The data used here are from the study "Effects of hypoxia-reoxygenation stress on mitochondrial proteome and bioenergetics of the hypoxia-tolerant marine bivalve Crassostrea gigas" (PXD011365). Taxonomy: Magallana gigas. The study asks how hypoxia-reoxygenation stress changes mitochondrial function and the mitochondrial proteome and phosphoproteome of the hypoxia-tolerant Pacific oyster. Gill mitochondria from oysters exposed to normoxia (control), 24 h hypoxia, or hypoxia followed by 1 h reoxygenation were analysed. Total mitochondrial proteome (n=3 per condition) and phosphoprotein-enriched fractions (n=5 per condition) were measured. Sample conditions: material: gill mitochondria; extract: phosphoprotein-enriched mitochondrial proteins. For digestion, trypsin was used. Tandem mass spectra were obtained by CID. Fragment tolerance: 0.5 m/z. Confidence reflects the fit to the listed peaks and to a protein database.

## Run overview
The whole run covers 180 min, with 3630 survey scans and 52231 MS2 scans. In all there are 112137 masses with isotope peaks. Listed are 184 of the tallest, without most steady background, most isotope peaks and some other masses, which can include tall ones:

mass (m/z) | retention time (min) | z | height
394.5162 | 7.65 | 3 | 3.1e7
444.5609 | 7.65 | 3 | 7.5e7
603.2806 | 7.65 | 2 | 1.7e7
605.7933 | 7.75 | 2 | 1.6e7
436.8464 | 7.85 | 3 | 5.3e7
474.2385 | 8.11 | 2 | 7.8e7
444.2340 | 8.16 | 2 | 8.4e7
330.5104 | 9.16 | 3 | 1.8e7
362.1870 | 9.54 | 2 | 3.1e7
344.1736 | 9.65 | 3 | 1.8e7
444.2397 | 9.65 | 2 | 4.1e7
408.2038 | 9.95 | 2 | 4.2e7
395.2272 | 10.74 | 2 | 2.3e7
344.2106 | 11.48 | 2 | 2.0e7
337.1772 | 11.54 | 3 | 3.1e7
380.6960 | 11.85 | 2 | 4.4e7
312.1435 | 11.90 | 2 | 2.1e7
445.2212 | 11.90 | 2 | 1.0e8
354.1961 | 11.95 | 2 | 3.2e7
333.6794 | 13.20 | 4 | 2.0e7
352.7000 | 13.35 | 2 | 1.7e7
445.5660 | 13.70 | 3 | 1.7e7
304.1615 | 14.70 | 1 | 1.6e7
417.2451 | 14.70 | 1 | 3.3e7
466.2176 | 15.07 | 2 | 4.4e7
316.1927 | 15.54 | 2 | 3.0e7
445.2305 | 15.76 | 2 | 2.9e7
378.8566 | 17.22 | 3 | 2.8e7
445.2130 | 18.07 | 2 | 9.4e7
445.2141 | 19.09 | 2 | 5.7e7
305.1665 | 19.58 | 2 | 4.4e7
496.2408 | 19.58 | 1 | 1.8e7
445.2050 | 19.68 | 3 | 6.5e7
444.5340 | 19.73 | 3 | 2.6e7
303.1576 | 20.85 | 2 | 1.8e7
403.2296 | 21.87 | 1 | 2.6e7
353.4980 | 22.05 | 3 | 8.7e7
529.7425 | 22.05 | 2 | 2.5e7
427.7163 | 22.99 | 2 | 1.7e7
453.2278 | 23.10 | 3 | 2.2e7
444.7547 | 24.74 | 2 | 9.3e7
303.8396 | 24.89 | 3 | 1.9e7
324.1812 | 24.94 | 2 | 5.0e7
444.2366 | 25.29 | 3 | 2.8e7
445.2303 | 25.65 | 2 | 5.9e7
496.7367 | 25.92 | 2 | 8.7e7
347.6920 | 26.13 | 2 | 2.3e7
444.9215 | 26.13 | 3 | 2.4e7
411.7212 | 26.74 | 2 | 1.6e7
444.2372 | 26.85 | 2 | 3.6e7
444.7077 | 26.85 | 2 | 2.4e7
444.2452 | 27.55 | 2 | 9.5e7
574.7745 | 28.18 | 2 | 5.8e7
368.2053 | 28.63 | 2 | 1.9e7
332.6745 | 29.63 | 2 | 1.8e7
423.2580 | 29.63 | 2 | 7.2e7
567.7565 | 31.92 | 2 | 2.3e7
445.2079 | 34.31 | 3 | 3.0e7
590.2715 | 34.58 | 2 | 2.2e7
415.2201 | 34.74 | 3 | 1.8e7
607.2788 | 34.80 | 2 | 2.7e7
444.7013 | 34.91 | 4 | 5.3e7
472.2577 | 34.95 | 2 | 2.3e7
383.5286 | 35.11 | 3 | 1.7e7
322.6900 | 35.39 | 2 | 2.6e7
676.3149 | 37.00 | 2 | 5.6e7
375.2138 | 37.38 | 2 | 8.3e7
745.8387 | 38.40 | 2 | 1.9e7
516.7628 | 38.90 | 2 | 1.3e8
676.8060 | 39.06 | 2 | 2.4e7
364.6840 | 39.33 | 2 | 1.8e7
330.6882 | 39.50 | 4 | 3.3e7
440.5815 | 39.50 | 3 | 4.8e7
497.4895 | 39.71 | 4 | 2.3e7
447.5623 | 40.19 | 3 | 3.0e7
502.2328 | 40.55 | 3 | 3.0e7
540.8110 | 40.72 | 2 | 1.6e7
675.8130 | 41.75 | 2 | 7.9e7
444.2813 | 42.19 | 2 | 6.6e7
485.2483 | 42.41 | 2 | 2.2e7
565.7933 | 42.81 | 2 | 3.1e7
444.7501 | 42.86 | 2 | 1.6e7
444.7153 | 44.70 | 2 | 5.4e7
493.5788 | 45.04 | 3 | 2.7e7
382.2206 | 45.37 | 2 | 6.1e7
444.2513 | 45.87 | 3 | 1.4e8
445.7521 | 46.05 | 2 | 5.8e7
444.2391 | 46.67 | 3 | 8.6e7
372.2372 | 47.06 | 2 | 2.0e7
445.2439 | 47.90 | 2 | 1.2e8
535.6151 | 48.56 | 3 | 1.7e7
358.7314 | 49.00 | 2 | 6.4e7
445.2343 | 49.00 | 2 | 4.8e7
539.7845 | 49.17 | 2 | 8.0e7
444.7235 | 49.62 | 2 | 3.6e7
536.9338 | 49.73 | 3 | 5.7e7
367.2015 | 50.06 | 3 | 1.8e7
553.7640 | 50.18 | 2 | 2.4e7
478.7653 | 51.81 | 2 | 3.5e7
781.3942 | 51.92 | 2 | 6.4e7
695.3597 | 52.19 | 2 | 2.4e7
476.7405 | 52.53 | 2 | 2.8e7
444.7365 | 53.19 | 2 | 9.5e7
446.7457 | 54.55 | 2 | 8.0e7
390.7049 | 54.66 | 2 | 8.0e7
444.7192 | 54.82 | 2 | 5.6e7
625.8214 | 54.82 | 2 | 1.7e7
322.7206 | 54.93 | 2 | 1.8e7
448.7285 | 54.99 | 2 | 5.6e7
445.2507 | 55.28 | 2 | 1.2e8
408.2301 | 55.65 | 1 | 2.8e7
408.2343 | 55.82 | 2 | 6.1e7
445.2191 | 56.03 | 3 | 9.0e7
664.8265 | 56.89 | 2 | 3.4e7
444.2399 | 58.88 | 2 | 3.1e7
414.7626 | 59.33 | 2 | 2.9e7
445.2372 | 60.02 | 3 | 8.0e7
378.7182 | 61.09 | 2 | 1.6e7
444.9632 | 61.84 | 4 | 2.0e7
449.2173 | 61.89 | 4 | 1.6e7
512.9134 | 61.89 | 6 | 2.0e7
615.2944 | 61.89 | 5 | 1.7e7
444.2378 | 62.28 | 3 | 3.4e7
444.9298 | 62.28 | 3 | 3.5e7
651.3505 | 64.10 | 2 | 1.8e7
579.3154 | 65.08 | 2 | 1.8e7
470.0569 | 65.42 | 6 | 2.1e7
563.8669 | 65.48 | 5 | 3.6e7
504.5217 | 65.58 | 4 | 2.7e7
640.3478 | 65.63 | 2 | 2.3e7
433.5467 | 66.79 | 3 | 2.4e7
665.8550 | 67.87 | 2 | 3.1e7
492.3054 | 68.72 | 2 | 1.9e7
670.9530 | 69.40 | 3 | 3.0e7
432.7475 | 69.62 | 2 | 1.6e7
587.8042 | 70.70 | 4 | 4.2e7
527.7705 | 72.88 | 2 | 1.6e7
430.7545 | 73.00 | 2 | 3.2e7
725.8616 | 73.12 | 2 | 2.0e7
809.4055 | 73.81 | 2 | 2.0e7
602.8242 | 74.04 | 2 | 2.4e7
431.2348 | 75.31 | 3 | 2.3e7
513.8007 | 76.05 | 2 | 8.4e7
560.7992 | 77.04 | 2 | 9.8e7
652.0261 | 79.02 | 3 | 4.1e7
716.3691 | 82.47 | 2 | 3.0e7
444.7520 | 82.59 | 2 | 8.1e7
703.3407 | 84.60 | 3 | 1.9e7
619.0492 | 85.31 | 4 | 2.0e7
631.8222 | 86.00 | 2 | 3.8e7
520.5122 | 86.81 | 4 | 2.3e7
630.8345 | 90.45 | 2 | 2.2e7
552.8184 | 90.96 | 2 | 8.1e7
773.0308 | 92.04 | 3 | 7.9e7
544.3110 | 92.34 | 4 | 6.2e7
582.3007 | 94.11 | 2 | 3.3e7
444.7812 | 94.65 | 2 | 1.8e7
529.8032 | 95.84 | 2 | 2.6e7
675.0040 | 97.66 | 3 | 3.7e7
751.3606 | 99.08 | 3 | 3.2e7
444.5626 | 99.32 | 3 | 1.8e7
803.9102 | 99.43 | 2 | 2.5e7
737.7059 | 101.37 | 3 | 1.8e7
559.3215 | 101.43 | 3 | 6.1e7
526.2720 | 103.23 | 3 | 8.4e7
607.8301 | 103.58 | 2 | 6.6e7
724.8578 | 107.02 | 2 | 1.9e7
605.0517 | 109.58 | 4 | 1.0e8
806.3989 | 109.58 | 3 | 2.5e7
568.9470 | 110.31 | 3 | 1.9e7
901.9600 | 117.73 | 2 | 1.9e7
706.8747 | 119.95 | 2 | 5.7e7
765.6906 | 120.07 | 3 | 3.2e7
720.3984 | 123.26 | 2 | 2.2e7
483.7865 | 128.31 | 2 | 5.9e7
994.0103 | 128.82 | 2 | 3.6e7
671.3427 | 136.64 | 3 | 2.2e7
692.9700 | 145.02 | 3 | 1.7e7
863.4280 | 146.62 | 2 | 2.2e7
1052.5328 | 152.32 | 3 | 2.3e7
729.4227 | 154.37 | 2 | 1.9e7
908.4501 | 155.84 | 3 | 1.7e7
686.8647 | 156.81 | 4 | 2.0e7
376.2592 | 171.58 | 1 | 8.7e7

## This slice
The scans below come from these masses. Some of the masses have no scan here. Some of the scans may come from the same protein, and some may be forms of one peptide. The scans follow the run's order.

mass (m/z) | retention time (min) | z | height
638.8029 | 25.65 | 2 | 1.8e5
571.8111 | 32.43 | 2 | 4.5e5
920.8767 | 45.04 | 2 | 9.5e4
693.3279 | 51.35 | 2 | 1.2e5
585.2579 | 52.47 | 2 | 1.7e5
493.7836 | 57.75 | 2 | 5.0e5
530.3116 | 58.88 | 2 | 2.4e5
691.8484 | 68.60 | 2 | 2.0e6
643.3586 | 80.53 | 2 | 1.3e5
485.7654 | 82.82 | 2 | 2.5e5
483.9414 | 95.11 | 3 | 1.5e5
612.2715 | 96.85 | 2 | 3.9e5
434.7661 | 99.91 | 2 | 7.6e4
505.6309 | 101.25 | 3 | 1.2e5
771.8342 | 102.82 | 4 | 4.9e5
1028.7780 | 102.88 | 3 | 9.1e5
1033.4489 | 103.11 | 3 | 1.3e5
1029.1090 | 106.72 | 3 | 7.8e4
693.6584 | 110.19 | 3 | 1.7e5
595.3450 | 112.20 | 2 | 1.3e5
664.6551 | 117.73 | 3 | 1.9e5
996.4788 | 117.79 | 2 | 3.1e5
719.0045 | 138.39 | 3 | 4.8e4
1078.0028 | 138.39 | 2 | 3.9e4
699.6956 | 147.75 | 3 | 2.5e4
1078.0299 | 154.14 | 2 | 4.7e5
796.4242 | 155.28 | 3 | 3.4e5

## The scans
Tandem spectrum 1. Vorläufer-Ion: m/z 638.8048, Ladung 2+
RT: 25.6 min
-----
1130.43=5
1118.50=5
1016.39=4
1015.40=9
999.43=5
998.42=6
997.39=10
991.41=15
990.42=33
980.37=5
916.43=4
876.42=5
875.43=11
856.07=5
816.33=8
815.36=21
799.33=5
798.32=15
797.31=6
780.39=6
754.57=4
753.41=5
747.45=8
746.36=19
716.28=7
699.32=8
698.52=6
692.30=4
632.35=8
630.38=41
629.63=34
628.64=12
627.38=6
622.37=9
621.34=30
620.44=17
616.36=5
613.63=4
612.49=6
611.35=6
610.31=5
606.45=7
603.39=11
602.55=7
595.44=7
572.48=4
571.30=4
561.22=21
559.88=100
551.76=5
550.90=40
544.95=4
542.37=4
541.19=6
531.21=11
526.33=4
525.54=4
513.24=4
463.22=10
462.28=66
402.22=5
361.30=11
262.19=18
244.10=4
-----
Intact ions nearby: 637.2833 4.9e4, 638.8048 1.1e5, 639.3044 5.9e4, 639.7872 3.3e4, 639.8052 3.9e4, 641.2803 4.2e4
Matched peaks:
* 262.19 = y(2) +DK
* 361.30 = y(3) +V
* 462.28 = y(4) +T
* 561.22 = y(5) +V
* 632.35 = y(6) +A
* 746.36 = y(7) +N
* 875.43 = y(8) +E
* 990.42 = y(9) +D
* 1118.50 = y(10) +Q
* 559.88 = y(10) 2+
* 595.44 = y(11) 2+ +A
* 402.22 = b(4)
* 531.21 = b(5) +E
* 716.28 = b(7) +NA
* 815.36 = b(8) +V
* 916.43 = b(9) +T
* 1015.40 = b(10) +V
* 1130.43 = b(11) +D
* 244.10 = y(2)-H2O
* 550.90 = y(10)-H2O 2+
* 513.24 = b(5)-H2O
* 699.32 = b(7)-NH3
* 797.31 = b(8)-H2O
* 798.32 = b(8)-NH3
* 997.39 = b(10)-H2O
* 629.63 = precursor-H2O 2+
* 463.22 = y(4) isotope
* 747.45 = y(7) isotope
* 799.33 = b(8)-NH3 isotope
* 816.33 = b(8) isotope
* 876.42 = y(8) isotope
* 991.41 = y(9) isotope
* 1016.39 = b(10) isotope
Suggested sequence: SAQDENAVTVDK
P(correct): 99%
From: Mitochondria-eating protein C-terminal domain-containing protein (A0A8W8KT23, Magallana gigas)

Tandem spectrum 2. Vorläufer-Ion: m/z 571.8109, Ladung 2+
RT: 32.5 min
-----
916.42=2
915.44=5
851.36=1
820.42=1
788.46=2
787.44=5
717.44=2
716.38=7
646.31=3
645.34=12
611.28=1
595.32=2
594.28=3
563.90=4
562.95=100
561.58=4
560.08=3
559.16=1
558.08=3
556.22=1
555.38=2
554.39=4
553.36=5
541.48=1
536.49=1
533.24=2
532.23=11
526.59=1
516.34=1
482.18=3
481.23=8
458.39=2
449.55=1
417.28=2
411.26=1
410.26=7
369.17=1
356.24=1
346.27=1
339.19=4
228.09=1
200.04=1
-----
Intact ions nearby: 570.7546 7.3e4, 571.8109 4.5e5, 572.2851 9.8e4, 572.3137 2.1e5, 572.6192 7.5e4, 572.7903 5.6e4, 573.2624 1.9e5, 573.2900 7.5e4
Matched peaks:
* 417.28 = y(4)
* 532.23 = y(5) +D
* 645.34 = y(6) +L
* 716.38 = y(7) +A
* 787.44 = y(8) +A
* 915.44 = y(9) +Q
* 339.19 = b(3)-NH3
* 410.26 = b(4)-NH3
* 481.23 = b(5)-NH3
* 594.28 = b(6)-NH3
* 562.95 = precursor-H2O 2+
* 411.26 = b(4)-NH3 isotope
* 482.18 = b(5)-NH3 isotope
* 533.24 = y(5) isotope
* 646.31 = y(6) isotope
* 717.44 = y(7) isotope
* 788.46 = y(8) isotope
* 916.42 = y(9) isotope
Suggested sequence: QVQAALDAAQK
P(correct): 99%
From: Multidrug resistance protein 1 (CGI_10017999, K1QDF1, Magallana gigas)

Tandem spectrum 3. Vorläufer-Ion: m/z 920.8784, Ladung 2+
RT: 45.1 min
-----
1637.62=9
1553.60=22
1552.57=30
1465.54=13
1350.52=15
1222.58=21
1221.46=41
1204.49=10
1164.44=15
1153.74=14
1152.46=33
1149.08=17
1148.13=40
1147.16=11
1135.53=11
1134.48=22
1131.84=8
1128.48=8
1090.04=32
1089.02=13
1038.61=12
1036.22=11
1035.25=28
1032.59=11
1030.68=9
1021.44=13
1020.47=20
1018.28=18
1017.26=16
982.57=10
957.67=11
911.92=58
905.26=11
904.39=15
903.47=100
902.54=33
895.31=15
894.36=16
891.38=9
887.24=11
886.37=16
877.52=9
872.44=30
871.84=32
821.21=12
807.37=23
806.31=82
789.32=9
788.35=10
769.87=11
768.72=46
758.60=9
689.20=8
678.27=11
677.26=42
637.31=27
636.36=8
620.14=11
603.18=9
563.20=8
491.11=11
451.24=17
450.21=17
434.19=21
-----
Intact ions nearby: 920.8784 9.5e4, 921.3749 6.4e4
Matched peaks:
* 434.19 = y(4)
* 563.20 = y(5) +E
* 677.26 = y(6) +N
* 806.31 = y(7) +E
* 1020.47 = y(9) +TI
* 1134.48 = y(10) +N
* 1221.46 = y(11) +S
* 1350.52 = y(12) +E
* 1465.54 = y(13) +D
* 1552.57 = y(14) +S
* 491.11 = b(4)
* 620.14 = b(5) +E
* 821.21 = b(7) +SN
* 1035.25 = b(9) +TI
* 1164.44 = b(10) +E
* 1637.62 = b(14)
* 788.35 = y(7)-H2O
* 1204.49 = y(11)-NH3
* 603.18 = b(5)-NH3
* 689.20 = b(6)-H2O
* 1017.26 = b(9)-H2O
* 1018.28 = b(9)-NH3
* 911.92 = precursor-H2O 2+
* 678.27 = y(6) isotope
* 807.37 = y(7) isotope
* 1021.44 = y(9) isotope
* 1036.22 = b(9) isotope
* 1135.53 = y(10) isotope
* 1222.58 = y(11) isotope
* 1553.60 = y(14) isotope
Suggested sequence: C[Carbamidomethyl]QSDESNTIENETEGK
P(correct): 99%
From: Novel STAND NTPase 3 domain-containing protein (A0A8W8N5I3, Magallana gigas)

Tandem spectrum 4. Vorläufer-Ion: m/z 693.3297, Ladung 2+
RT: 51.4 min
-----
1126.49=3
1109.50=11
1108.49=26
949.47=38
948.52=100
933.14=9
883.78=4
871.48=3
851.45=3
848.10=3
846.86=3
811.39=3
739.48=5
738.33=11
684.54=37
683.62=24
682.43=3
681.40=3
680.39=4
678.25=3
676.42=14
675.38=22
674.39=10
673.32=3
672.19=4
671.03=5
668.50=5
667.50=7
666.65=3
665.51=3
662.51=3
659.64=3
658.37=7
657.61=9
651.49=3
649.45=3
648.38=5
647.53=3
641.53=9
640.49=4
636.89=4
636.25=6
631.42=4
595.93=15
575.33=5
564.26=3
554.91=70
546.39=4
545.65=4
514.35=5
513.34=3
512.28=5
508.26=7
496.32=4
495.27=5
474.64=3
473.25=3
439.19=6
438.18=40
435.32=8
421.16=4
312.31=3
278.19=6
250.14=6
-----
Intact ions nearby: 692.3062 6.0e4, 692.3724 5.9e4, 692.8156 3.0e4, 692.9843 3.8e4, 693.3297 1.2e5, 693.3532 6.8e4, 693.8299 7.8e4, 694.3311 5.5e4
Matched peaks:
* 575.33 = y(6)
* 738.33 = y(7) +Y
* 851.45 = y(8) +I
* 948.52 = y(9) +P
* 1108.49 = y(10) +C[Carbamidomethyl]
* 554.91 = y(10) 2+
* 278.19 = b(2) +NY
* 438.18 = b(3) +C[Carbamidomethyl]
* 648.38 = b(5) +PI
* 811.39 = b(6) +Y
* 421.16 = b(3)-NH3
* 250.14 = a(2)
* 684.54 = precursor-H2O 2+
* 439.19 = b(3) isotope
* 649.45 = b(5) isotope
* 739.48 = y(7) isotope
* 949.47 = y(9) isotope
* 1109.50 = y(10) isotope
Suggested sequence: NYC[Carbamidomethyl]PIYNTAAAK
P(correct): 99%
From: Novel STAND NTPase 3 domain-containing protein (A0A8W8N5I3, Magallana gigas)

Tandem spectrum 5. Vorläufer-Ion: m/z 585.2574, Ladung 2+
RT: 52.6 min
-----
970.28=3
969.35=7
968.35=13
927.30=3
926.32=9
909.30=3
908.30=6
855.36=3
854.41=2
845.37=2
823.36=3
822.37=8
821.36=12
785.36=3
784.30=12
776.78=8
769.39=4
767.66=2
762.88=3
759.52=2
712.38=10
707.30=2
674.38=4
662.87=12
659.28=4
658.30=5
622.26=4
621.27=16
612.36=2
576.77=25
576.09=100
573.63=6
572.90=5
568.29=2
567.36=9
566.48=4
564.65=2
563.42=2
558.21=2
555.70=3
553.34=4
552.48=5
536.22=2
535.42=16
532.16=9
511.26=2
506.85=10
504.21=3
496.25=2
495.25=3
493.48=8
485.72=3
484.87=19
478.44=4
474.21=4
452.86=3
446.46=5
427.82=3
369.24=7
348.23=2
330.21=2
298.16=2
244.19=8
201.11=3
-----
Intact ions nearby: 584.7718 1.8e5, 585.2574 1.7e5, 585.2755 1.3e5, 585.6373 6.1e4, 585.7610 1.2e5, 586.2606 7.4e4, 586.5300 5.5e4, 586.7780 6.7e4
Matched peaks:
* 244.19 = y(2) +PK
* 474.21 = y(4) +DD
* 621.27 = y(5) +F
* 784.30 = y(6) +Y
* 855.36 = y(7) +A
* 298.16 = b(3)-NH3
* 532.16 = b(5)-NH3
* 926.32 = b(8) or y(8)
* 576.09 = precursor-H2O 2+
* 622.26 = y(5) isotope
* 785.36 = y(6) isotope
Suggested sequence: QDAAYFDDPK
P(correct): 90%
Close rivals: QADAYFDDPK (confidence 10%)
The order of two neighbouring residues is in doubt.
From: Multidrug resistance protein 1 (CGI_10017999, K1QDF1, Magallana gigas)

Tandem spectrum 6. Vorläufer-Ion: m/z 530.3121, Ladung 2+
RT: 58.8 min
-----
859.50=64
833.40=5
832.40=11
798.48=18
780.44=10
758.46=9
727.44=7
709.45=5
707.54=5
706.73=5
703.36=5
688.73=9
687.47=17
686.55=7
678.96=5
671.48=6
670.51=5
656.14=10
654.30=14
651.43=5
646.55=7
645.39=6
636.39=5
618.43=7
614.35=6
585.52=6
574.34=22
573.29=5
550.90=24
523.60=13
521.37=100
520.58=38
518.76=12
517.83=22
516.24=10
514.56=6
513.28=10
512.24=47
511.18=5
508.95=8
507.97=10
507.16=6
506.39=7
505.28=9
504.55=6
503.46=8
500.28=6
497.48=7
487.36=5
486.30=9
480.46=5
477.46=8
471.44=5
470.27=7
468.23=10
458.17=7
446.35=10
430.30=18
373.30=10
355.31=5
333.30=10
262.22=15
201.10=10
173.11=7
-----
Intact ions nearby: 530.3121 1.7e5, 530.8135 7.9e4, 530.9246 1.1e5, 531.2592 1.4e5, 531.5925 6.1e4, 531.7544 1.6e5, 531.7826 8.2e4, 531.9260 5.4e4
Matched peaks:
* 262.22 = y(2) +SR
* 333.30 = y(3) +A
* 446.35 = y(4) +L
* 574.34 = y(5) +Q
* 687.47 = y(6) +L
* 758.46 = y(7) +A
* 859.50 = y(8) +T
* 430.30 = y(8) 2+
* 201.10 = b(2) +TV
* 373.30 = b(4) +TA
* 486.30 = b(5) +L
* 614.35 = b(6) +Q
* 727.44 = b(7) +L
* 798.48 = b(8) +A
* 670.51 = y(6)-NH3
* 355.31 = b(4)-H2O
* 709.45 = b(7)-H2O
* 780.44 = b(8)-H2O
* 173.11 = a(2)
* 521.37 = precursor-H2O 2+
Suggested sequence: TVTALQLASR
P(correct): 99%
From: Novel STAND NTPase 3 domain-containing protein (A0A8W8N5I3, Magallana gigas)

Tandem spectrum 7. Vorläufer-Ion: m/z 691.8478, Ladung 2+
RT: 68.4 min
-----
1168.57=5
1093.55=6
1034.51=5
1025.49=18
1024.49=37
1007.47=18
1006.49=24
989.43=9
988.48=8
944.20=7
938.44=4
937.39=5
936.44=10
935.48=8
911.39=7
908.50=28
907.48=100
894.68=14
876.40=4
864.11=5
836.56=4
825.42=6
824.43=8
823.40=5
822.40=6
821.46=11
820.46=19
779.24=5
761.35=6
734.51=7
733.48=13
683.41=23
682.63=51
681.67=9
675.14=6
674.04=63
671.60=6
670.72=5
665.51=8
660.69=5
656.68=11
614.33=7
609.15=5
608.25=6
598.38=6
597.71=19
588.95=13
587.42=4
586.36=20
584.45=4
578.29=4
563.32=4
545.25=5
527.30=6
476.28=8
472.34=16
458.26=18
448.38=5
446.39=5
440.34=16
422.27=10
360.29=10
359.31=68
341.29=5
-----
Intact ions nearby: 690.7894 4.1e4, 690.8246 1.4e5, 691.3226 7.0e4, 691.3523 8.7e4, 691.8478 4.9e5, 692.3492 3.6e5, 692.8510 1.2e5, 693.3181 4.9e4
Matched peaks:
* 359.31 = y(3) +PSR
* 472.34 = y(4) +L
* 586.36 = y(5) +N
* 733.48 = y(6) +F
* 820.46 = y(7) +S
* 907.48 = y(8) +S
* 476.28 = b(5)
* 563.32 = b(6) +S
* 911.39 = b(9) +SFN
* 1024.49 = b(10) +L
* 341.29 = y(3)-H2O
* 988.48 = y(9)-H2O
* 989.43 = y(9)-NH3
* 588.95 = y(11)-H2O 2+
* 458.26 = b(5)-H2O
* 545.25 = b(6)-H2O
* 448.38 = a(5)
* 1006.49 = y(9) or b(10)-H2O
* 682.63 = precursor-H2O 2+
* 360.29 = y(3) isotope
* 587.42 = y(5) isotope
* 734.51 = y(6) isotope
* 821.46 = y(7) isotope
* 908.50 = y(8) isotope
* 1025.49 = b(10) isotope
Suggested sequence: STTSVSSFNLPSR
P(correct): 99%
From: Fibronectin type-III domain-containing protein 3a (CGI_10021659, K1Q9V5, Magallana gigas)

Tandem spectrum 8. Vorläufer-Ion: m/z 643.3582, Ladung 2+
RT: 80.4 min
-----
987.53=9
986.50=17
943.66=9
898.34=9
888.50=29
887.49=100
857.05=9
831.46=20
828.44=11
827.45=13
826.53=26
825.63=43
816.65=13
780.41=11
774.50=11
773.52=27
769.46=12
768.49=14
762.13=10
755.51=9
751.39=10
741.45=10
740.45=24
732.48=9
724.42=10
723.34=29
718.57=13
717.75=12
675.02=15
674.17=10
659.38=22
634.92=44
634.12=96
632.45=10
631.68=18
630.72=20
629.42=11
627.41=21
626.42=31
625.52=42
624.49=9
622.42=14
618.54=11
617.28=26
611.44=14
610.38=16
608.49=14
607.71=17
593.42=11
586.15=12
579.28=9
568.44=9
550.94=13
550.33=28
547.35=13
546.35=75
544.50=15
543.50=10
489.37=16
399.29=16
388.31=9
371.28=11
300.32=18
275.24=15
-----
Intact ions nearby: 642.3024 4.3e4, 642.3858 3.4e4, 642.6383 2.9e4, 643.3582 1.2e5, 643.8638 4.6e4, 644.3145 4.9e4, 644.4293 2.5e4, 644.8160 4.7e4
Matched peaks: -
Suggested sequence: unassigned

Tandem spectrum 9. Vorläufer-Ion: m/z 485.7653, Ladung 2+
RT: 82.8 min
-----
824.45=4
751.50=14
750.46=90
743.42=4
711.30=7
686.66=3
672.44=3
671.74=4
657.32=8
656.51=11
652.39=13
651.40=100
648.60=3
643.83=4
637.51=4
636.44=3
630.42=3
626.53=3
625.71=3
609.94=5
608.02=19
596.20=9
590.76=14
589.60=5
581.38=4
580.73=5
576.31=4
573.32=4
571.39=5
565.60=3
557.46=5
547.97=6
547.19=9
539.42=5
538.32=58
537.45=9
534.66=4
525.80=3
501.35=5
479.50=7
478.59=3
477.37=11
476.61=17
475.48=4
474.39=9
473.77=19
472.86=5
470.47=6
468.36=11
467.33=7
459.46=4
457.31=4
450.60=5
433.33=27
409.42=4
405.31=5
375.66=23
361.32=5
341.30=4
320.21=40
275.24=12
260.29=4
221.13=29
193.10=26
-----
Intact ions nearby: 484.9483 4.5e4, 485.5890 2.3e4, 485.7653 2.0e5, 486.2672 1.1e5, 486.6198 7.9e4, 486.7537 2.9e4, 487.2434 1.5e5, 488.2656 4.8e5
Matched peaks: -
Suggested sequence: unknown

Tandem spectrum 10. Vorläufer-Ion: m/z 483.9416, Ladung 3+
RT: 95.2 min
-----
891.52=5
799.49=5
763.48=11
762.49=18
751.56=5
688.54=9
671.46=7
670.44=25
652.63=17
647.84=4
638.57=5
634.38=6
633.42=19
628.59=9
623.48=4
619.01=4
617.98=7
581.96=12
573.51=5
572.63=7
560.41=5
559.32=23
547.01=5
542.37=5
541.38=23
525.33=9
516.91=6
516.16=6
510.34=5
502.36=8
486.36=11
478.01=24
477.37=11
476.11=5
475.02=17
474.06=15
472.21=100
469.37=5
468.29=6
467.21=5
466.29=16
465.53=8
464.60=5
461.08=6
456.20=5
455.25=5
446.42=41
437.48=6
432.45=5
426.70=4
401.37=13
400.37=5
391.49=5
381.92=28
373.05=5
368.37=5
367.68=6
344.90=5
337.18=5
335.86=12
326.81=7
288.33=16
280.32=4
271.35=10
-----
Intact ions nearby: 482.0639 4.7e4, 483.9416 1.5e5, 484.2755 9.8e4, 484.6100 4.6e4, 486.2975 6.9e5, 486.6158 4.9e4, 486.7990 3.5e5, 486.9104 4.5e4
Matched peaks:
* 288.33 = y(2) +LR
* 401.37 = y(3) +I
* 502.36 = y(4) +T
* 559.32 = y(5) +G
* 688.54 = y(6) +E
* 344.90 = y(6) 2+
* 486.36 = b(4)
* 633.42 = b(5) +F
* 762.49 = b(6) +E
* 381.92 = b(6) 2+
* 891.52 = b(7) +E
* 446.42 = b(7) 2+
* 475.02 = b(8) 2+ +G
* 525.33 = b(9) 2+ +T
* 581.96 = b(10) 2+ +I
* 638.57 = b(11) 2+ +L
* 541.38 = y(5)-H2O
* 670.44 = y(6)-H2O
* 335.86 = y(6)-H2O 2+
* 478.01 = precursor-H2O 3+
* 560.41 = y(5) isotope
* 634.38 = b(5) isotope
Suggested sequence: KPLFFEEGTILR
P(correct): 99%
From: Cytosolic purine 5'-nucleotidase (A0A8W8IQC2, Magallana gigas)

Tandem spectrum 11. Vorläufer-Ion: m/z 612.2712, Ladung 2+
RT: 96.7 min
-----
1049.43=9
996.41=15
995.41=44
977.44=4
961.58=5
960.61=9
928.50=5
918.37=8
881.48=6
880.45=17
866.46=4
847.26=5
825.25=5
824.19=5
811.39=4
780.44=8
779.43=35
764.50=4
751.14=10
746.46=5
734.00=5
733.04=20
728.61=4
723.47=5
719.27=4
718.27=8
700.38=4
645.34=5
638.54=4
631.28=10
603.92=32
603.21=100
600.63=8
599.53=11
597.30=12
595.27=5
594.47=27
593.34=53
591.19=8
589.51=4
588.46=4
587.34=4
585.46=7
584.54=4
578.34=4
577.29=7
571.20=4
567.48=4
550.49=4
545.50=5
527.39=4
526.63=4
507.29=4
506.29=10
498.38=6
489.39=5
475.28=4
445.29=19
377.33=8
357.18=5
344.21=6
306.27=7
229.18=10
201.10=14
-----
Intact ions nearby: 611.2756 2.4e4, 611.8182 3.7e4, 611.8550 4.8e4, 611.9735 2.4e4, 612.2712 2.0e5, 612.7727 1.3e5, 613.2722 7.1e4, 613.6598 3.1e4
Matched peaks:
* 306.27 = y(2) +MR
* 377.33 = y(3) +A
* 506.29 = y(4) +E
* 593.34 = y(5) +S
* 779.43 = y(6) +W
* 880.45 = y(7) +T
* 995.41 = y(8) +D
* 498.38 = y(8) 2+
* 229.18 = b(2) +DI
* 344.21 = b(3) +D
* 445.29 = b(4) +T
* 631.28 = b(5) +W
* 718.27 = b(6) +S
* 847.26 = b(7) +E
* 918.37 = b(8) +A
* 1049.43 = b(9) +M
* 977.44 = y(8)-H2O
* 700.38 = b(6)-H2O
* 201.10 = a(2)
* 603.21 = precursor-H2O 2+
* 507.29 = y(4) isotope
* 594.47 = y(5) isotope
* 719.27 = b(6) isotope
* 780.44 = y(6) isotope
* 881.48 = y(7) isotope
* 996.41 = y(8) isotope
Suggested sequence: DIDTWSEAMR
P(correct): 99%
From: Valacyclovir hydrolase (CGI_10026309, K1PJE1, Magallana gigas)

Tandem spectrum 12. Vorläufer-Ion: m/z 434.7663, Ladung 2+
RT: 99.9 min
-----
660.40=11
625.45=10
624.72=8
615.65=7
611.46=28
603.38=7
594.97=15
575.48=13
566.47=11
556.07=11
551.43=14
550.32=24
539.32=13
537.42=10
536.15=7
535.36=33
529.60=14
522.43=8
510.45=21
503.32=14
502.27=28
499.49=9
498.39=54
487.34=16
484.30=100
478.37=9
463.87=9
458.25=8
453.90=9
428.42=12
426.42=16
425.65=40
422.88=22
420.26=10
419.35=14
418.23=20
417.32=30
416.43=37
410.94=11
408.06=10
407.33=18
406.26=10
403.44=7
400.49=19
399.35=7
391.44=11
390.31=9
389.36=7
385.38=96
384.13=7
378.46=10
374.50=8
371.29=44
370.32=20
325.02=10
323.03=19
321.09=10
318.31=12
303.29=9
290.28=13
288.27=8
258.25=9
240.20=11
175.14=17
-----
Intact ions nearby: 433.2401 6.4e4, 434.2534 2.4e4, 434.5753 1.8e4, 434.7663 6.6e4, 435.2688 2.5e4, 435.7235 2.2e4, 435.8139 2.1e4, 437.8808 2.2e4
Matched peaks:
* 175.14 = y(1) +R
* 288.27 = y(2) +I
* 385.38 = y(3) +P
* 498.39 = y(4) +L
* 611.46 = y(5) +L
* 258.25 = b(2) +[Acetyl]-SQ
* 371.29 = b(3) +L
* 484.30 = b(4) +L
* 240.20 = b(2)-H2O
* 425.65 = precursor-H2O 2+
* 499.49 = y(4) isotope
Suggested sequence: [Acetyl]-SQLLPIR
P(correct): 90%
Close rivals: [Acetyl]-SQLIPLR (confidence 5%)
I/L variants: identical fragment masses.
From: Clathrin heavy chain (A0A8W8KCV2, Magallana gigas)

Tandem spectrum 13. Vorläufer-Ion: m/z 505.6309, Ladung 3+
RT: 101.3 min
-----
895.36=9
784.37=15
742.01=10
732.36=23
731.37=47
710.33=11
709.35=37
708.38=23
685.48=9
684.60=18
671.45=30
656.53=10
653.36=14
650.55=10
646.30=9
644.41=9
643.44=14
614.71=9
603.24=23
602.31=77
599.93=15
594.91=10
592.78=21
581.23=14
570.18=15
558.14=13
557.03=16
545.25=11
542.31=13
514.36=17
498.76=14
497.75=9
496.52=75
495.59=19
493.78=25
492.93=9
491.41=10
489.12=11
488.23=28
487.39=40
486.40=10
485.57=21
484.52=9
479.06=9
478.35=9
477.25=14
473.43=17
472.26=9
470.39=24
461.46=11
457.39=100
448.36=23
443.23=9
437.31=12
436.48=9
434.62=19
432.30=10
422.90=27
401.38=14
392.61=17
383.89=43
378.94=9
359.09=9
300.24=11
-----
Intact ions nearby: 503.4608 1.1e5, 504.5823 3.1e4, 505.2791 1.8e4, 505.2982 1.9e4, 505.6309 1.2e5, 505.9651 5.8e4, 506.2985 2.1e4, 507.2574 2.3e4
Matched peaks:
* 432.30 = y(4)
* 545.25 = y(5) +I
* 602.31 = y(6) +G
* 731.37 = y(7) +E
* 422.90 = y(8) 2+ +I
* 473.43 = y(9) 2+ +T
* 671.45 = b(7)
* 784.37 = b(8) +I
* 599.93 = b(12) 2+
* 383.89 = b(8)-H2O 2+
* 457.39 = b(9) 2+ or b(5)
* 542.31 = b(11) 2+ or a(6)
* 656.53 = b(13) 2+ or y(13)-H2O 2+
* 603.24 = y(6) isotope
* 732.36 = y(7) isotope
Suggested sequence: KGGTLLTIEGIDLGK
P(correct): 99%
From: Sema domain-containing protein (A0A8W8IFE3, Magallana gigas)

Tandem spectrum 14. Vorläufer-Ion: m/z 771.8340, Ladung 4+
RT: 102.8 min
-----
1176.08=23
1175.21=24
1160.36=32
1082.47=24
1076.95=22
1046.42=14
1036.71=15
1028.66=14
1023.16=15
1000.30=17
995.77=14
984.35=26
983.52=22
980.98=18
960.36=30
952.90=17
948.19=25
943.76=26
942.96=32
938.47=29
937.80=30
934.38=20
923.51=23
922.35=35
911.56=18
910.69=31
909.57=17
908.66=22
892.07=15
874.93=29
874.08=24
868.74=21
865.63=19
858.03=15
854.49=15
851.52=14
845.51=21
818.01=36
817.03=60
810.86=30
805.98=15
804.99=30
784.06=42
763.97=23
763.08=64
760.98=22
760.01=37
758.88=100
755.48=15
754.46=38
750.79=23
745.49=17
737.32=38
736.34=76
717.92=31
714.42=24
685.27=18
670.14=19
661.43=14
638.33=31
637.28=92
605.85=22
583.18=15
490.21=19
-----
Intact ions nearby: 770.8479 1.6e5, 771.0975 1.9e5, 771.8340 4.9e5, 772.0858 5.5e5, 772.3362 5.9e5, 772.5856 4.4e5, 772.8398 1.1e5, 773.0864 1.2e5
Matched peaks:
* 490.21 = y(4)
* 637.28 = y(5) +F
* 736.34 = y(6) +V
* 922.35 = y(7) +W
* 605.85 = y(9) 2+ +C[Carbamidomethyl]Q
* 948.19 = y(15) 2+
* 983.52 = y(16) 2+ +A
* 763.08 = b(7)
* 874.08 = b(16) 2+
* 937.80 = b(17) 2+ +Q
* 1175.21 = b(20) 2+ +C[Carbamidomethyl]QW
* 638.33 = y(5) isotope
* 737.32 = y(6) isotope
* 763.97 = b(7) isotope
* 923.51 = y(7) isotope
Suggested sequence: EQTSSTEGLWATC[Carbamidomethyl]HGTQC[Carbamidomethyl]QWVFDNNK
P(correct): 99%
From: Uncharacterized protein (CGI_10012109, K1PQ20, Magallana gigas)

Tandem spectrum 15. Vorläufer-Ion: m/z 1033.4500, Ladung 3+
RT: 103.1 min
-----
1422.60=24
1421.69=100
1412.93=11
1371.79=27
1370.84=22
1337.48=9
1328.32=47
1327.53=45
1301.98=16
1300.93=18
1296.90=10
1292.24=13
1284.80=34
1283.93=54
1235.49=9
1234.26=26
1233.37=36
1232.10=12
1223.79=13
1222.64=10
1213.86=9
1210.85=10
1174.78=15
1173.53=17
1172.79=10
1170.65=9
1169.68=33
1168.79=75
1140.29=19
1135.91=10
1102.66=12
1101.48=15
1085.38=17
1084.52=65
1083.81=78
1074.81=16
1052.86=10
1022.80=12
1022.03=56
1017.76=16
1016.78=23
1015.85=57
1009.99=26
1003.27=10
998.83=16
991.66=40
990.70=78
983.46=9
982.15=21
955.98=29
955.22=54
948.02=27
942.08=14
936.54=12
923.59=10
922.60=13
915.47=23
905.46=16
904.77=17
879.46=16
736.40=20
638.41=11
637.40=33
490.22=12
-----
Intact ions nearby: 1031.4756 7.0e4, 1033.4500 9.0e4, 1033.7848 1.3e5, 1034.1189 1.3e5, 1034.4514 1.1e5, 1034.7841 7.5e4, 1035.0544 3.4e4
Compared with scan 14, this peptide measures about 14.02 Da heavier. Recurring here: that scan's y(4), y(5), y(6) and y(7). Shifted by that mass, divided by the ion's charge: that scan's y(15) 2+ to 955.22.
Matched peaks:
* 490.22 = y(4)
* 637.40 = y(5) +F
* 736.40 = y(6) +V
* 922.60 = y(7) +W
* 904.77 = y(14) 2+
* 955.22 = y(15) 2+ +T
* 1083.81 = y(17) 2+ +WA
* 1140.29 = y(18) 2+ +L
* 1168.79 = y(19) 2+ +G
* 1233.37 = y(20) 2+ +E
* 1283.93 = y(21) 2+ +T
* 1327.53 = y(22) 2+ +S
* 1370.84 = y(23) 2+ +S
* 948.02 = y(24) 3+ +T
* 915.47 = b(9)-H2O
* 1101.48 = b(10)-H2O
* 1222.64 = b(21)-H2O 2+
* 905.46 = y(7)-NH3 or a(9)
* 990.70 = y(16) 2+ or y(25) 3+
* 638.41 = y(5) isotope
* 1102.66 = b(10)-H2O isotope
Suggested sequence: EQTSSTEGLWATC[Propionamide]HGTQC[Carbamidomethyl]QWVFDNNK
P(correct): 70%
From: Uncharacterized protein (CGI_10012109, K1PQ20, Magallana gigas), if the peptide is right

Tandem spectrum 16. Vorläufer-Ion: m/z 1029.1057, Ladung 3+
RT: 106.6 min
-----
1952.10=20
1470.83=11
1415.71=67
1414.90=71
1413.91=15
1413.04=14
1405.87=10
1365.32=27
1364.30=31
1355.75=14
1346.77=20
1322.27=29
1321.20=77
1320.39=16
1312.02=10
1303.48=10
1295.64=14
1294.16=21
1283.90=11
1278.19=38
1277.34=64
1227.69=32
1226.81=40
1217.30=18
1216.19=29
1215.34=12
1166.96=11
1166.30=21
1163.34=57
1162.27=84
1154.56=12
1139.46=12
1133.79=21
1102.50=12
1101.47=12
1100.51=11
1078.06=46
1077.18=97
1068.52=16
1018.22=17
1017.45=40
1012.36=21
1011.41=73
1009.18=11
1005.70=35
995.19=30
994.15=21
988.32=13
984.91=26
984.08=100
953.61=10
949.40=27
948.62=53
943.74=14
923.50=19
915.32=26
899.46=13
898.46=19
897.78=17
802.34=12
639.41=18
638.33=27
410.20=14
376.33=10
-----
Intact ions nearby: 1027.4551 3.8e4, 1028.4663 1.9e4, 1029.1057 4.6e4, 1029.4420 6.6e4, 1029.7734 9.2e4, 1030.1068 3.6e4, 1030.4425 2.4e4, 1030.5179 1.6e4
Matched peaks:
* 376.33 = y(3) +N[Deamidated]NK
* 638.33 = y(5) +FD
* 923.50 = y(7) +WV
* 897.78 = y(14) 2+
* 948.62 = y(15) 2+ +T
* 984.08 = y(16) 2+ +A
* 1077.18 = y(17) 2+ +W
* 1133.79 = y(18) 2+ +L
* 1162.27 = y(19) 2+ +G
* 1226.81 = y(20) 2+ +E
* 1277.34 = y(21) 2+ +T
* 1320.39 = y(22) 2+ +S
* 1364.30 = y(23) 2+ +S
* 1414.90 = y(24) 2+ +T
* 943.74 = y(24) 3+
* 1355.75 = b(23) 2+
* 1413.04 = b(24) 2+ +N[Deamidated]
* 802.34 = b(8)-H2O
* 915.32 = b(9)-H2O
* 1101.47 = b(10)-H2O
* 1102.50 = b(10)-NH3
* 1009.18 = b(18)-H2O 2+
* 1346.77 = b(23)-H2O 2+
Suggested sequence: EQTSSTEGLWATC[Carbamidomethyl]HGTQC[Carbamidomethyl]QWVFDN[Deamidated]NK
P(correct): 75%
Close rivals: EQTSSTEGLWATC[Carbamidomethyl]HGTQC[Carbamidomethyl]QWVFDNN[Deamidated]K (confidence 25%)
The doubt is over which residue is modified.
From: Uncharacterized protein (CGI_10012109, K1PQ20, Magallana gigas)

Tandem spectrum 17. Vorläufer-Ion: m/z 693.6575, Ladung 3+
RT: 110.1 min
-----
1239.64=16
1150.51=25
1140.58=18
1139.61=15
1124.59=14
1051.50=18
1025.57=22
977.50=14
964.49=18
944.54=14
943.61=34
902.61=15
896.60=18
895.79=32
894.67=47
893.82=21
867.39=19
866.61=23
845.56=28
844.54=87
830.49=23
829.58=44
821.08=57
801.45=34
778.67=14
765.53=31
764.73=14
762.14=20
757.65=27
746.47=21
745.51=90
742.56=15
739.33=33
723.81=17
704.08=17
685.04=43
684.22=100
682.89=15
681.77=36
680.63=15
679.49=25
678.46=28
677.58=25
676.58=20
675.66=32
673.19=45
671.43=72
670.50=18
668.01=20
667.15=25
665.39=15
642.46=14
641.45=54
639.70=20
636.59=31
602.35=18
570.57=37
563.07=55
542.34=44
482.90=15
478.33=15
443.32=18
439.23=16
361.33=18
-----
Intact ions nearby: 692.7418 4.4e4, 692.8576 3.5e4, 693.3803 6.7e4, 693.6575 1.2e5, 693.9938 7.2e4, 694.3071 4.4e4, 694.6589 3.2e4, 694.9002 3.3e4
Matched peaks:
* 439.23 = y(3) +YEK
* 602.35 = y(4) +Y
* 673.19 = y(5) +A
* 801.45 = y(6) +Q
* 964.49 = y(7) +Y
* 482.90 = y(7) 2+
* 1150.51 = y(9) +DA
* 443.32 = b(3) +KQW
* 639.70 = b(10) 2+
* 704.08 = b(11) 2+ +Q
* 739.33 = b(12) 2+ +A
* 821.08 = b(13) 2+ +Y
* 902.61 = b(14) 2+ +Y
Suggested sequence: KQWSNWVDAYQAYYEK
P(correct): 99%
From: Valacyclovir hydrolase (CGI_10026309, K1PJE1, Magallana gigas)

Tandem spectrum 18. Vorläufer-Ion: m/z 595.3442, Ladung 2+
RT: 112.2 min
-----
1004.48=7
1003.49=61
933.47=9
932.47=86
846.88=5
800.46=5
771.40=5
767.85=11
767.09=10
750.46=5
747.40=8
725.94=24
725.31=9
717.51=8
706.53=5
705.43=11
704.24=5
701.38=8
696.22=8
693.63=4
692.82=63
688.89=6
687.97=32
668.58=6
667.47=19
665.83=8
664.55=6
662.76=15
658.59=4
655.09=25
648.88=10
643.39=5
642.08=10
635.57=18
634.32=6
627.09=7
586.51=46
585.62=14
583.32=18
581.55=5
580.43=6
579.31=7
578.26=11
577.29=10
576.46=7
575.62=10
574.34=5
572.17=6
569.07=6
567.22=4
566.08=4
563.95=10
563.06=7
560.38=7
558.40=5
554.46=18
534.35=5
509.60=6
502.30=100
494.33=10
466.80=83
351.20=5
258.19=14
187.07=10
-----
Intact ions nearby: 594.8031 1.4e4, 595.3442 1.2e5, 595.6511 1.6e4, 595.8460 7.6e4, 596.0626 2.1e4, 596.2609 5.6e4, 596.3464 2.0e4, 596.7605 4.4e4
Matched peaks:
* 494.33 = y(4)
* 932.47 = y(8)
* 466.80 = y(8) 2+
* 1003.49 = y(9) +A
* 502.30 = y(9) 2+
* 187.07 = b(2) +SV
* 258.19 = b(3) +A
* 696.22 = b(7)
* 586.51 = precursor-H2O 2+
* 933.47 = y(8) isotope
* 1004.48 = y(9) isotope
Suggested sequence: SVAPELVSFLK
P(correct): 90%
From: Mitochondria-eating protein C-terminal domain-containing protein (A0A8W8KT23, Magallana gigas)

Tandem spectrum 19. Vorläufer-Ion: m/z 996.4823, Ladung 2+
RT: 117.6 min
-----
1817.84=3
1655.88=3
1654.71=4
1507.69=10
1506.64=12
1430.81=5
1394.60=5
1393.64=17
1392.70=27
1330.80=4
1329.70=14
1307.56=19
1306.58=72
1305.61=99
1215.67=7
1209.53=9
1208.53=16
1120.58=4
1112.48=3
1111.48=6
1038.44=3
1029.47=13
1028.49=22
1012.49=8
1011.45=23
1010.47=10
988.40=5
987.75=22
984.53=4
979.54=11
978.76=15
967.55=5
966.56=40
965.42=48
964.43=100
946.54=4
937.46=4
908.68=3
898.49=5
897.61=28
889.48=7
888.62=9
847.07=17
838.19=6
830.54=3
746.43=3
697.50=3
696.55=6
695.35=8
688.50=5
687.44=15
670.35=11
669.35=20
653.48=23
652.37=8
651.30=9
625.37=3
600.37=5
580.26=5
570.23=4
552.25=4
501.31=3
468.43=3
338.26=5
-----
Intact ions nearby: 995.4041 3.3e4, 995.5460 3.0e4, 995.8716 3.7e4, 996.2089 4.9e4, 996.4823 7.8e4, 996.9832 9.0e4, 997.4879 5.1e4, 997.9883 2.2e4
Matched peaks:
* 338.26 = y(2) +YR
* 580.26 = y(4) +LE
* 695.35 = y(5) +D
* 964.43 = y(8) +PGD
* 1111.48 = y(9) +F
* 1208.53 = y(10) +P
* 1305.61 = y(11) +P
* 653.48 = y(11) 2+
* 1392.70 = y(12) +S
* 1506.64 = y(13) +N
* 847.07 = y(14) 2+ +W
* 897.61 = y(15) 2+ +T
* 600.37 = b(5)
* 687.44 = b(6) +S
* 1028.49 = b(9) +PPF
* 1654.71 = b(15)
* 1817.84 = b(16) +Y
* 946.54 = y(8)-H2O
* 888.62 = y(15)-H2O 2+
* 669.35 = b(6)-H2O
* 1010.47 = b(9)-H2O
* 1011.45 = b(9)-NH3
* 987.75 = precursor-H2O 2+
* 688.50 = b(6) isotope
* 965.42 = y(8) isotope
* 1012.49 = b(9)-NH3 isotope
* 1029.47 = b(9) isotope
* 1112.48 = y(9) isotope
* 1209.53 = y(10) isotope
* 1306.58 = y(11) isotope
* 1393.64 = y(12) isotope
* 1655.88 = b(15) isotope
Suggested sequence: VVTWNSPPFPGDDLEYR
P(correct): 99%
From: Fibronectin type-III domain-containing protein 3a (CGI_10021659, K1Q9V5, Magallana gigas)

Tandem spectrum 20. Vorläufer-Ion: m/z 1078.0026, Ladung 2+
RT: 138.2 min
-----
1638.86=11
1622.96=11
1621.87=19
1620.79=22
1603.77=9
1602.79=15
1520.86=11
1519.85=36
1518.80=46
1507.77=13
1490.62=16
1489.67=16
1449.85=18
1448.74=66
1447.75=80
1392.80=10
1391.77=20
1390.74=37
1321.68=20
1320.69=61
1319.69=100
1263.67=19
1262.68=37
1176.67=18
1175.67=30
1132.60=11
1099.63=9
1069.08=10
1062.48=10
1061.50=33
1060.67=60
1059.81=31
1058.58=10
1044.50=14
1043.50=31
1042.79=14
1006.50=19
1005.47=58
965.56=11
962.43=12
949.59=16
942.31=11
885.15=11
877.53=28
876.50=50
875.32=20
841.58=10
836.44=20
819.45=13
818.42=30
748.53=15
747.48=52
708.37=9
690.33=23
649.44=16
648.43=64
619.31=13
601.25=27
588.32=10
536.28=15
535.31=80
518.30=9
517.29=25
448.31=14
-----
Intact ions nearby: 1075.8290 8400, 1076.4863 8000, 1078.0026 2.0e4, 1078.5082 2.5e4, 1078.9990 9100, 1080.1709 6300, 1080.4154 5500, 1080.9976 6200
Matched peaks:
* 448.31 = y(3) +C[Carbamidomethyl]IR
* 535.31 = y(4) +S
* 648.43 = y(5) +L
* 747.48 = y(6) +V
* 876.50 = y(7) +E
* 1005.47 = y(8) +E
* 1175.67 = y(10) +VA
* 588.32 = y(10) 2+
* 1262.68 = y(11) +S
* 1319.69 = y(12) +G
* 1390.74 = y(13) +A
* 1447.75 = y(14) +G
* 1518.80 = y(15) +A
* 841.58 = y(16) 2+ +Y
* 885.15 = y(17) 2+ +S
* 949.59 = y(18) 2+ +E
* 708.37 = b(6)
* 836.44 = b(8) +GA
* 1507.77 = b(15)
* 1620.79 = b(16) +L
* 517.29 = y(4)-H2O
* 1058.58 = y(9)-H2O
* 619.31 = b(5)-H2O
* 690.33 = b(6)-H2O
* 818.42 = b(8)-H2O
* 875.32 = b(9)-H2O
* 962.43 = b(10)-H2O
* 1132.60 = b(12)-H2O
* 1489.67 = b(15)-H2O
* 1602.79 = b(16)-H2O
* 1069.08 = precursor-H2O 2+
* 536.28 = y(4) isotope
* 649.44 = y(5) isotope
* 748.53 = y(6) isotope
* 877.53 = y(7) isotope
* 1006.50 = y(8) isotope
* 1176.67 = y(10) isotope
* 1263.67 = y(11) isotope
* 1320.69 = y(12) isotope
* 1391.77 = y(13) isotope
* 1448.74 = y(14) isotope
* 1519.85 = y(15) isotope
* 1621.87 = b(16) isotope
Suggested sequence: EQESYAGAGSVAEEVLSC[Carbamidomethyl]IR
P(correct): 99%
From: Multidrug resistance protein 1 (CGI_10017999, K1QDF1, Magallana gigas)

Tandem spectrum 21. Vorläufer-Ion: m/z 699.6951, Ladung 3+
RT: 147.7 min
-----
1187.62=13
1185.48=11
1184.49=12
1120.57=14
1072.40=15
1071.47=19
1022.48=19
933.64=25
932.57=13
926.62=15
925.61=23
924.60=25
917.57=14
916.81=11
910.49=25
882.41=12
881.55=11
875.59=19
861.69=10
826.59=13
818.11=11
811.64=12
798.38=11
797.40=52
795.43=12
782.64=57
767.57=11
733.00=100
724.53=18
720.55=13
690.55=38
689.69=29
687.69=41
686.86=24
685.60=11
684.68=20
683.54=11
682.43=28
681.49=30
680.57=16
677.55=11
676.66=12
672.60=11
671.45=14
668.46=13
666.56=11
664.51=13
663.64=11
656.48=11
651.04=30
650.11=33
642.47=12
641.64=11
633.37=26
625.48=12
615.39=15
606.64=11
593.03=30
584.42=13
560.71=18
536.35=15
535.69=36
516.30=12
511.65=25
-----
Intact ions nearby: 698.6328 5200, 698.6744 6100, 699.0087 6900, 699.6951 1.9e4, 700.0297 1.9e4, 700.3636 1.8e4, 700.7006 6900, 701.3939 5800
Matched peaks:
* 797.40 = y(6)
* 910.49 = y(7) +L
* 1120.57 = y(9) +PI
* 625.48 = y(10) 2+ +E
* 733.00 = y(12) 2+ +SQ
* 782.64 = y(13) 2+ +V
* 875.59 = y(15) 2+ +SV
* 633.37 = b(6)
* 1187.62 = b(11)
* 516.30 = b(5)-H2O
* 615.39 = b(6)-H2O
* 798.38 = y(6) isotope
Suggested sequence: SFISVVSQEPILFDC[Carbamidomethyl]SIR
P(correct): 99%
From: Multidrug resistance protein 1 (CGI_10017999, K1QDF1, Magallana gigas)

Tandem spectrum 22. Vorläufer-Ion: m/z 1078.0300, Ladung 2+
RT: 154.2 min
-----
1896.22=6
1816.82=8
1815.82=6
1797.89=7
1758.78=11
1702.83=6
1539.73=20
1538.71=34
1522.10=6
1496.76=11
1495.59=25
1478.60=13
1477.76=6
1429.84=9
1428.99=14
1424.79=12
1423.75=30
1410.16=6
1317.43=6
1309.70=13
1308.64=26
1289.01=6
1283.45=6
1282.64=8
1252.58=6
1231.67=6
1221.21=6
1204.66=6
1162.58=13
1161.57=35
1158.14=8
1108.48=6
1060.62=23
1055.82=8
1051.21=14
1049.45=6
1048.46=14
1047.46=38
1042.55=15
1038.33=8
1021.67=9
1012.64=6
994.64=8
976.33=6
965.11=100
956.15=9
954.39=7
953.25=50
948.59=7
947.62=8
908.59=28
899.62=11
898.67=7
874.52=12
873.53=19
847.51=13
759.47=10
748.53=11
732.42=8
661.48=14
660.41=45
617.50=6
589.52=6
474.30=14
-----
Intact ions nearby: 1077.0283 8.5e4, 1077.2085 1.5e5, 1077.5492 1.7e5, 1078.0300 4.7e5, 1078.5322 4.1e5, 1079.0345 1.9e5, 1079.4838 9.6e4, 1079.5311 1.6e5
Matched peaks:
* 617.50 = y(5)
* 994.64 = y(8) +VYD
* 1108.48 = y(10) +GG
* 1423.75 = y(13) +ESV
* 1047.46 = b(10)
* 1161.57 = b(12) +GG
* 1538.71 = b(15) +VYD
* 732.42 = y(6) or b(7)
* 1048.46 = b(10) isotope
* 1162.58 = b(12) isotope
* 1424.79 = y(13) isotope
* 1539.73 = b(15) isotope
Suggested sequence: GIHGEHTESVGGVYDISNKR
P(correct): 90%
From: Arginine kinase (A0A8W8JJL1, Magallana gigas)

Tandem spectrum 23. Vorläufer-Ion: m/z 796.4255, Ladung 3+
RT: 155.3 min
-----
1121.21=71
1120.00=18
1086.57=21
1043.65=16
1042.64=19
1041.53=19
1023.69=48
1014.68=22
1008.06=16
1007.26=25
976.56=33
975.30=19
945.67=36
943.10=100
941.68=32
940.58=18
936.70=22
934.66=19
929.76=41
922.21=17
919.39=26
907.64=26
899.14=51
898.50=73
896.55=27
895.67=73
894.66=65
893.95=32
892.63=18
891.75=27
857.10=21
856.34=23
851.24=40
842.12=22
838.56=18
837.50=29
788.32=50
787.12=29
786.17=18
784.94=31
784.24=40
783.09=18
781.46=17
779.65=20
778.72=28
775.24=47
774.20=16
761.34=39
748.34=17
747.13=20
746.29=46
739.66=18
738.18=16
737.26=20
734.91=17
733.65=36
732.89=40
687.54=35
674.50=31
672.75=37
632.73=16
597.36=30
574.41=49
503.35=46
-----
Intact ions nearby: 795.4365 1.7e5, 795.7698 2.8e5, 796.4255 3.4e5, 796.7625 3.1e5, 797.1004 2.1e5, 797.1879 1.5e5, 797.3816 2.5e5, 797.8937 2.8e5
Matched peaks:
* 503.35 = y(4)
* 574.41 = y(5) +A
* 687.54 = y(6) +I
* 976.56 = y(9) +GMT
* 945.67 = y(17) 2+
* 1023.69 = y(19) 2+ +GV
* 597.36 = b(6)
* 941.68 = b(9) +SQE
* 734.91 = b(14) 2+
* 851.24 = b(16) 2+ +MT
* 907.64 = b(17) 2+ +I
* 943.10 = b(18) 2+ +A
* 1121.21 = b(21) 2+ +ENI
* 842.12 = b(16)-H2O 2+
Suggested sequence: NNIGVVSQEPILFGMTIAENIK
P(correct): 90%
From: Multidrug resistance protein 1 (CGI_10017999, K1QDF1, Magallana gigas)

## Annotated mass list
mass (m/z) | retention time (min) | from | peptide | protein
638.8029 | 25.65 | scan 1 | SAQDENAVTVDK | Mitochondria-eating protein C-terminal domain-containing protein (A0A8W8KT23)
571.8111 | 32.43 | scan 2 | QVQAALDAAQK | Multidrug resistance protein 1 (K1QDF1)
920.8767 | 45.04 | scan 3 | C[Carbamidomethyl]QSDESNTIENETEGK | Novel STAND NTPase 3 domain-containing protein (A0A8W8N5I3)
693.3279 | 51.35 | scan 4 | NYC[Carbamidomethyl]PIYNTAAAK | Novel STAND NTPase 3 domain-containing protein (A0A8W8N5I3)
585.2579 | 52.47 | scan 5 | QDAAYFDDPK | Multidrug resistance protein 1 (K1QDF1)
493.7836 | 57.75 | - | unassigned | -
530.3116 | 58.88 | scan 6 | TVTALQLASR | Novel STAND NTPase 3 domain-containing protein (A0A8W8N5I3)
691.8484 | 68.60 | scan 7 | STTSVSSFNLPSR | Fibronectin type-III domain-containing protein 3a (K1Q9V5)
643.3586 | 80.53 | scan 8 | unassigned | -
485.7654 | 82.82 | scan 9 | unassigned | -
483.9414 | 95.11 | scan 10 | KPLFFEEGTILR | Cytosolic purine 5'-nucleotidase (A0A8W8IQC2)
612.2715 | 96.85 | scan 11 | DIDTWSEAMR | Valacyclovir hydrolase (K1PJE1)
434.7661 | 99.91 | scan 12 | [Acetyl]-SQLLPIR | Clathrin heavy chain (A0A8W8KCV2)
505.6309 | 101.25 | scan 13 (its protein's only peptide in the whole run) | KGGTLLTIEGIDLGK | Sema domain-containing protein (A0A8W8IFE3) (rests on one peptide)
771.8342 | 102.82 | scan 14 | EQTSSTEGLWATC[Carbamidomethyl]HGTQC[Carbamidomethyl]QWVFDNNK | Uncharacterized protein (K1PQ20)
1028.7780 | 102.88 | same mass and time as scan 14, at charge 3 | EQTSSTEGLWATC[Carbamidomethyl]HGTQC[Carbamidomethyl]QWVFDNNK | Uncharacterized protein (K1PQ20)
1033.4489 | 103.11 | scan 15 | EQTSSTEGLWATC[Propionamide]HGTQC[Carbamidomethyl]QWVFDNNK (uncertain) | Uncharacterized protein (K1PQ20), if the peptide is right
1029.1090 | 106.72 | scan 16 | EQTSSTEGLWATC[Carbamidomethyl]HGTQC[Carbamidomethyl]QWVFDN[Deamidated]NK (site uncertain) | Uncharacterized protein (K1PQ20)
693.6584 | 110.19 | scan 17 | KQWSNWVDAYQAYYEK | Valacyclovir hydrolase (K1PJE1)
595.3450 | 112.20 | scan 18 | SVAPELVSFLK | Mitochondria-eating protein C-terminal domain-containing protein (A0A8W8KT23)
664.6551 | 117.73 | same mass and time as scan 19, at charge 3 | VVTWNSPPFPGDDLEYR | Fibronectin type-III domain-containing protein 3a (K1Q9V5)
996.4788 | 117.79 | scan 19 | VVTWNSPPFPGDDLEYR | Fibronectin type-III domain-containing protein 3a (K1Q9V5)
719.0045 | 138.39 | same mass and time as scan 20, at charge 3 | EQESYAGAGSVAEEVLSC[Carbamidomethyl]IR | Multidrug resistance protein 1 (K1QDF1)
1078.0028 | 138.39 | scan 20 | EQESYAGAGSVAEEVLSC[Carbamidomethyl]IR | Multidrug resistance protein 1 (K1QDF1)
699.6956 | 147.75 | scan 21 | SFISVVSQEPILFDC[Carbamidomethyl]SIR | Multidrug resistance protein 1 (K1QDF1)
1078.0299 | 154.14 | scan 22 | GIHGEHTESVGGVYDISNKR | Arginine kinase (A0A8W8JJL1)
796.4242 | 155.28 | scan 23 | NNIGVVSQEPILFGMTIAENIK | Multidrug resistance protein 1 (K1QDF1)

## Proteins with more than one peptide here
- Scans 1 and 18: 2 peptides of Mitochondria-eating protein C-terminal domain-containing protein (A0A8W8KT23, Magallana gigas). These scans cover residues 111-121 and 208-219 of its 372 residues.
- Scans 2, 5, 20, 21 and 23: 5 peptides of Multidrug resistance protein 1 (CGI_10017999, K1QDF1, Magallana gigas). These scans cover residues 252-271, 487-508, 818-827, 1130-1147 and 1231-1241 of its 1296 residues.
- Scans 3, 4 and 6: 3 peptides of Novel STAND NTPase 3 domain-containing protein (A0A8W8N5I3, Magallana gigas). These scans cover residues 58-69, 212-221 and 367-382 of its 558 residues.
- Scans 7 and 19: 2 peptides of Fibronectin type-III domain-containing protein 3a (CGI_10021659, K1Q9V5, Magallana gigas). These scans cover residues 223-239 and 254-266 of its 547 residues.
- Scans 11 and 17: 2 peptides of Valacyclovir hydrolase (CGI_10026309, K1PJE1, Magallana gigas). These scans cover residues 170-179 and 193-208 of its 289 residues.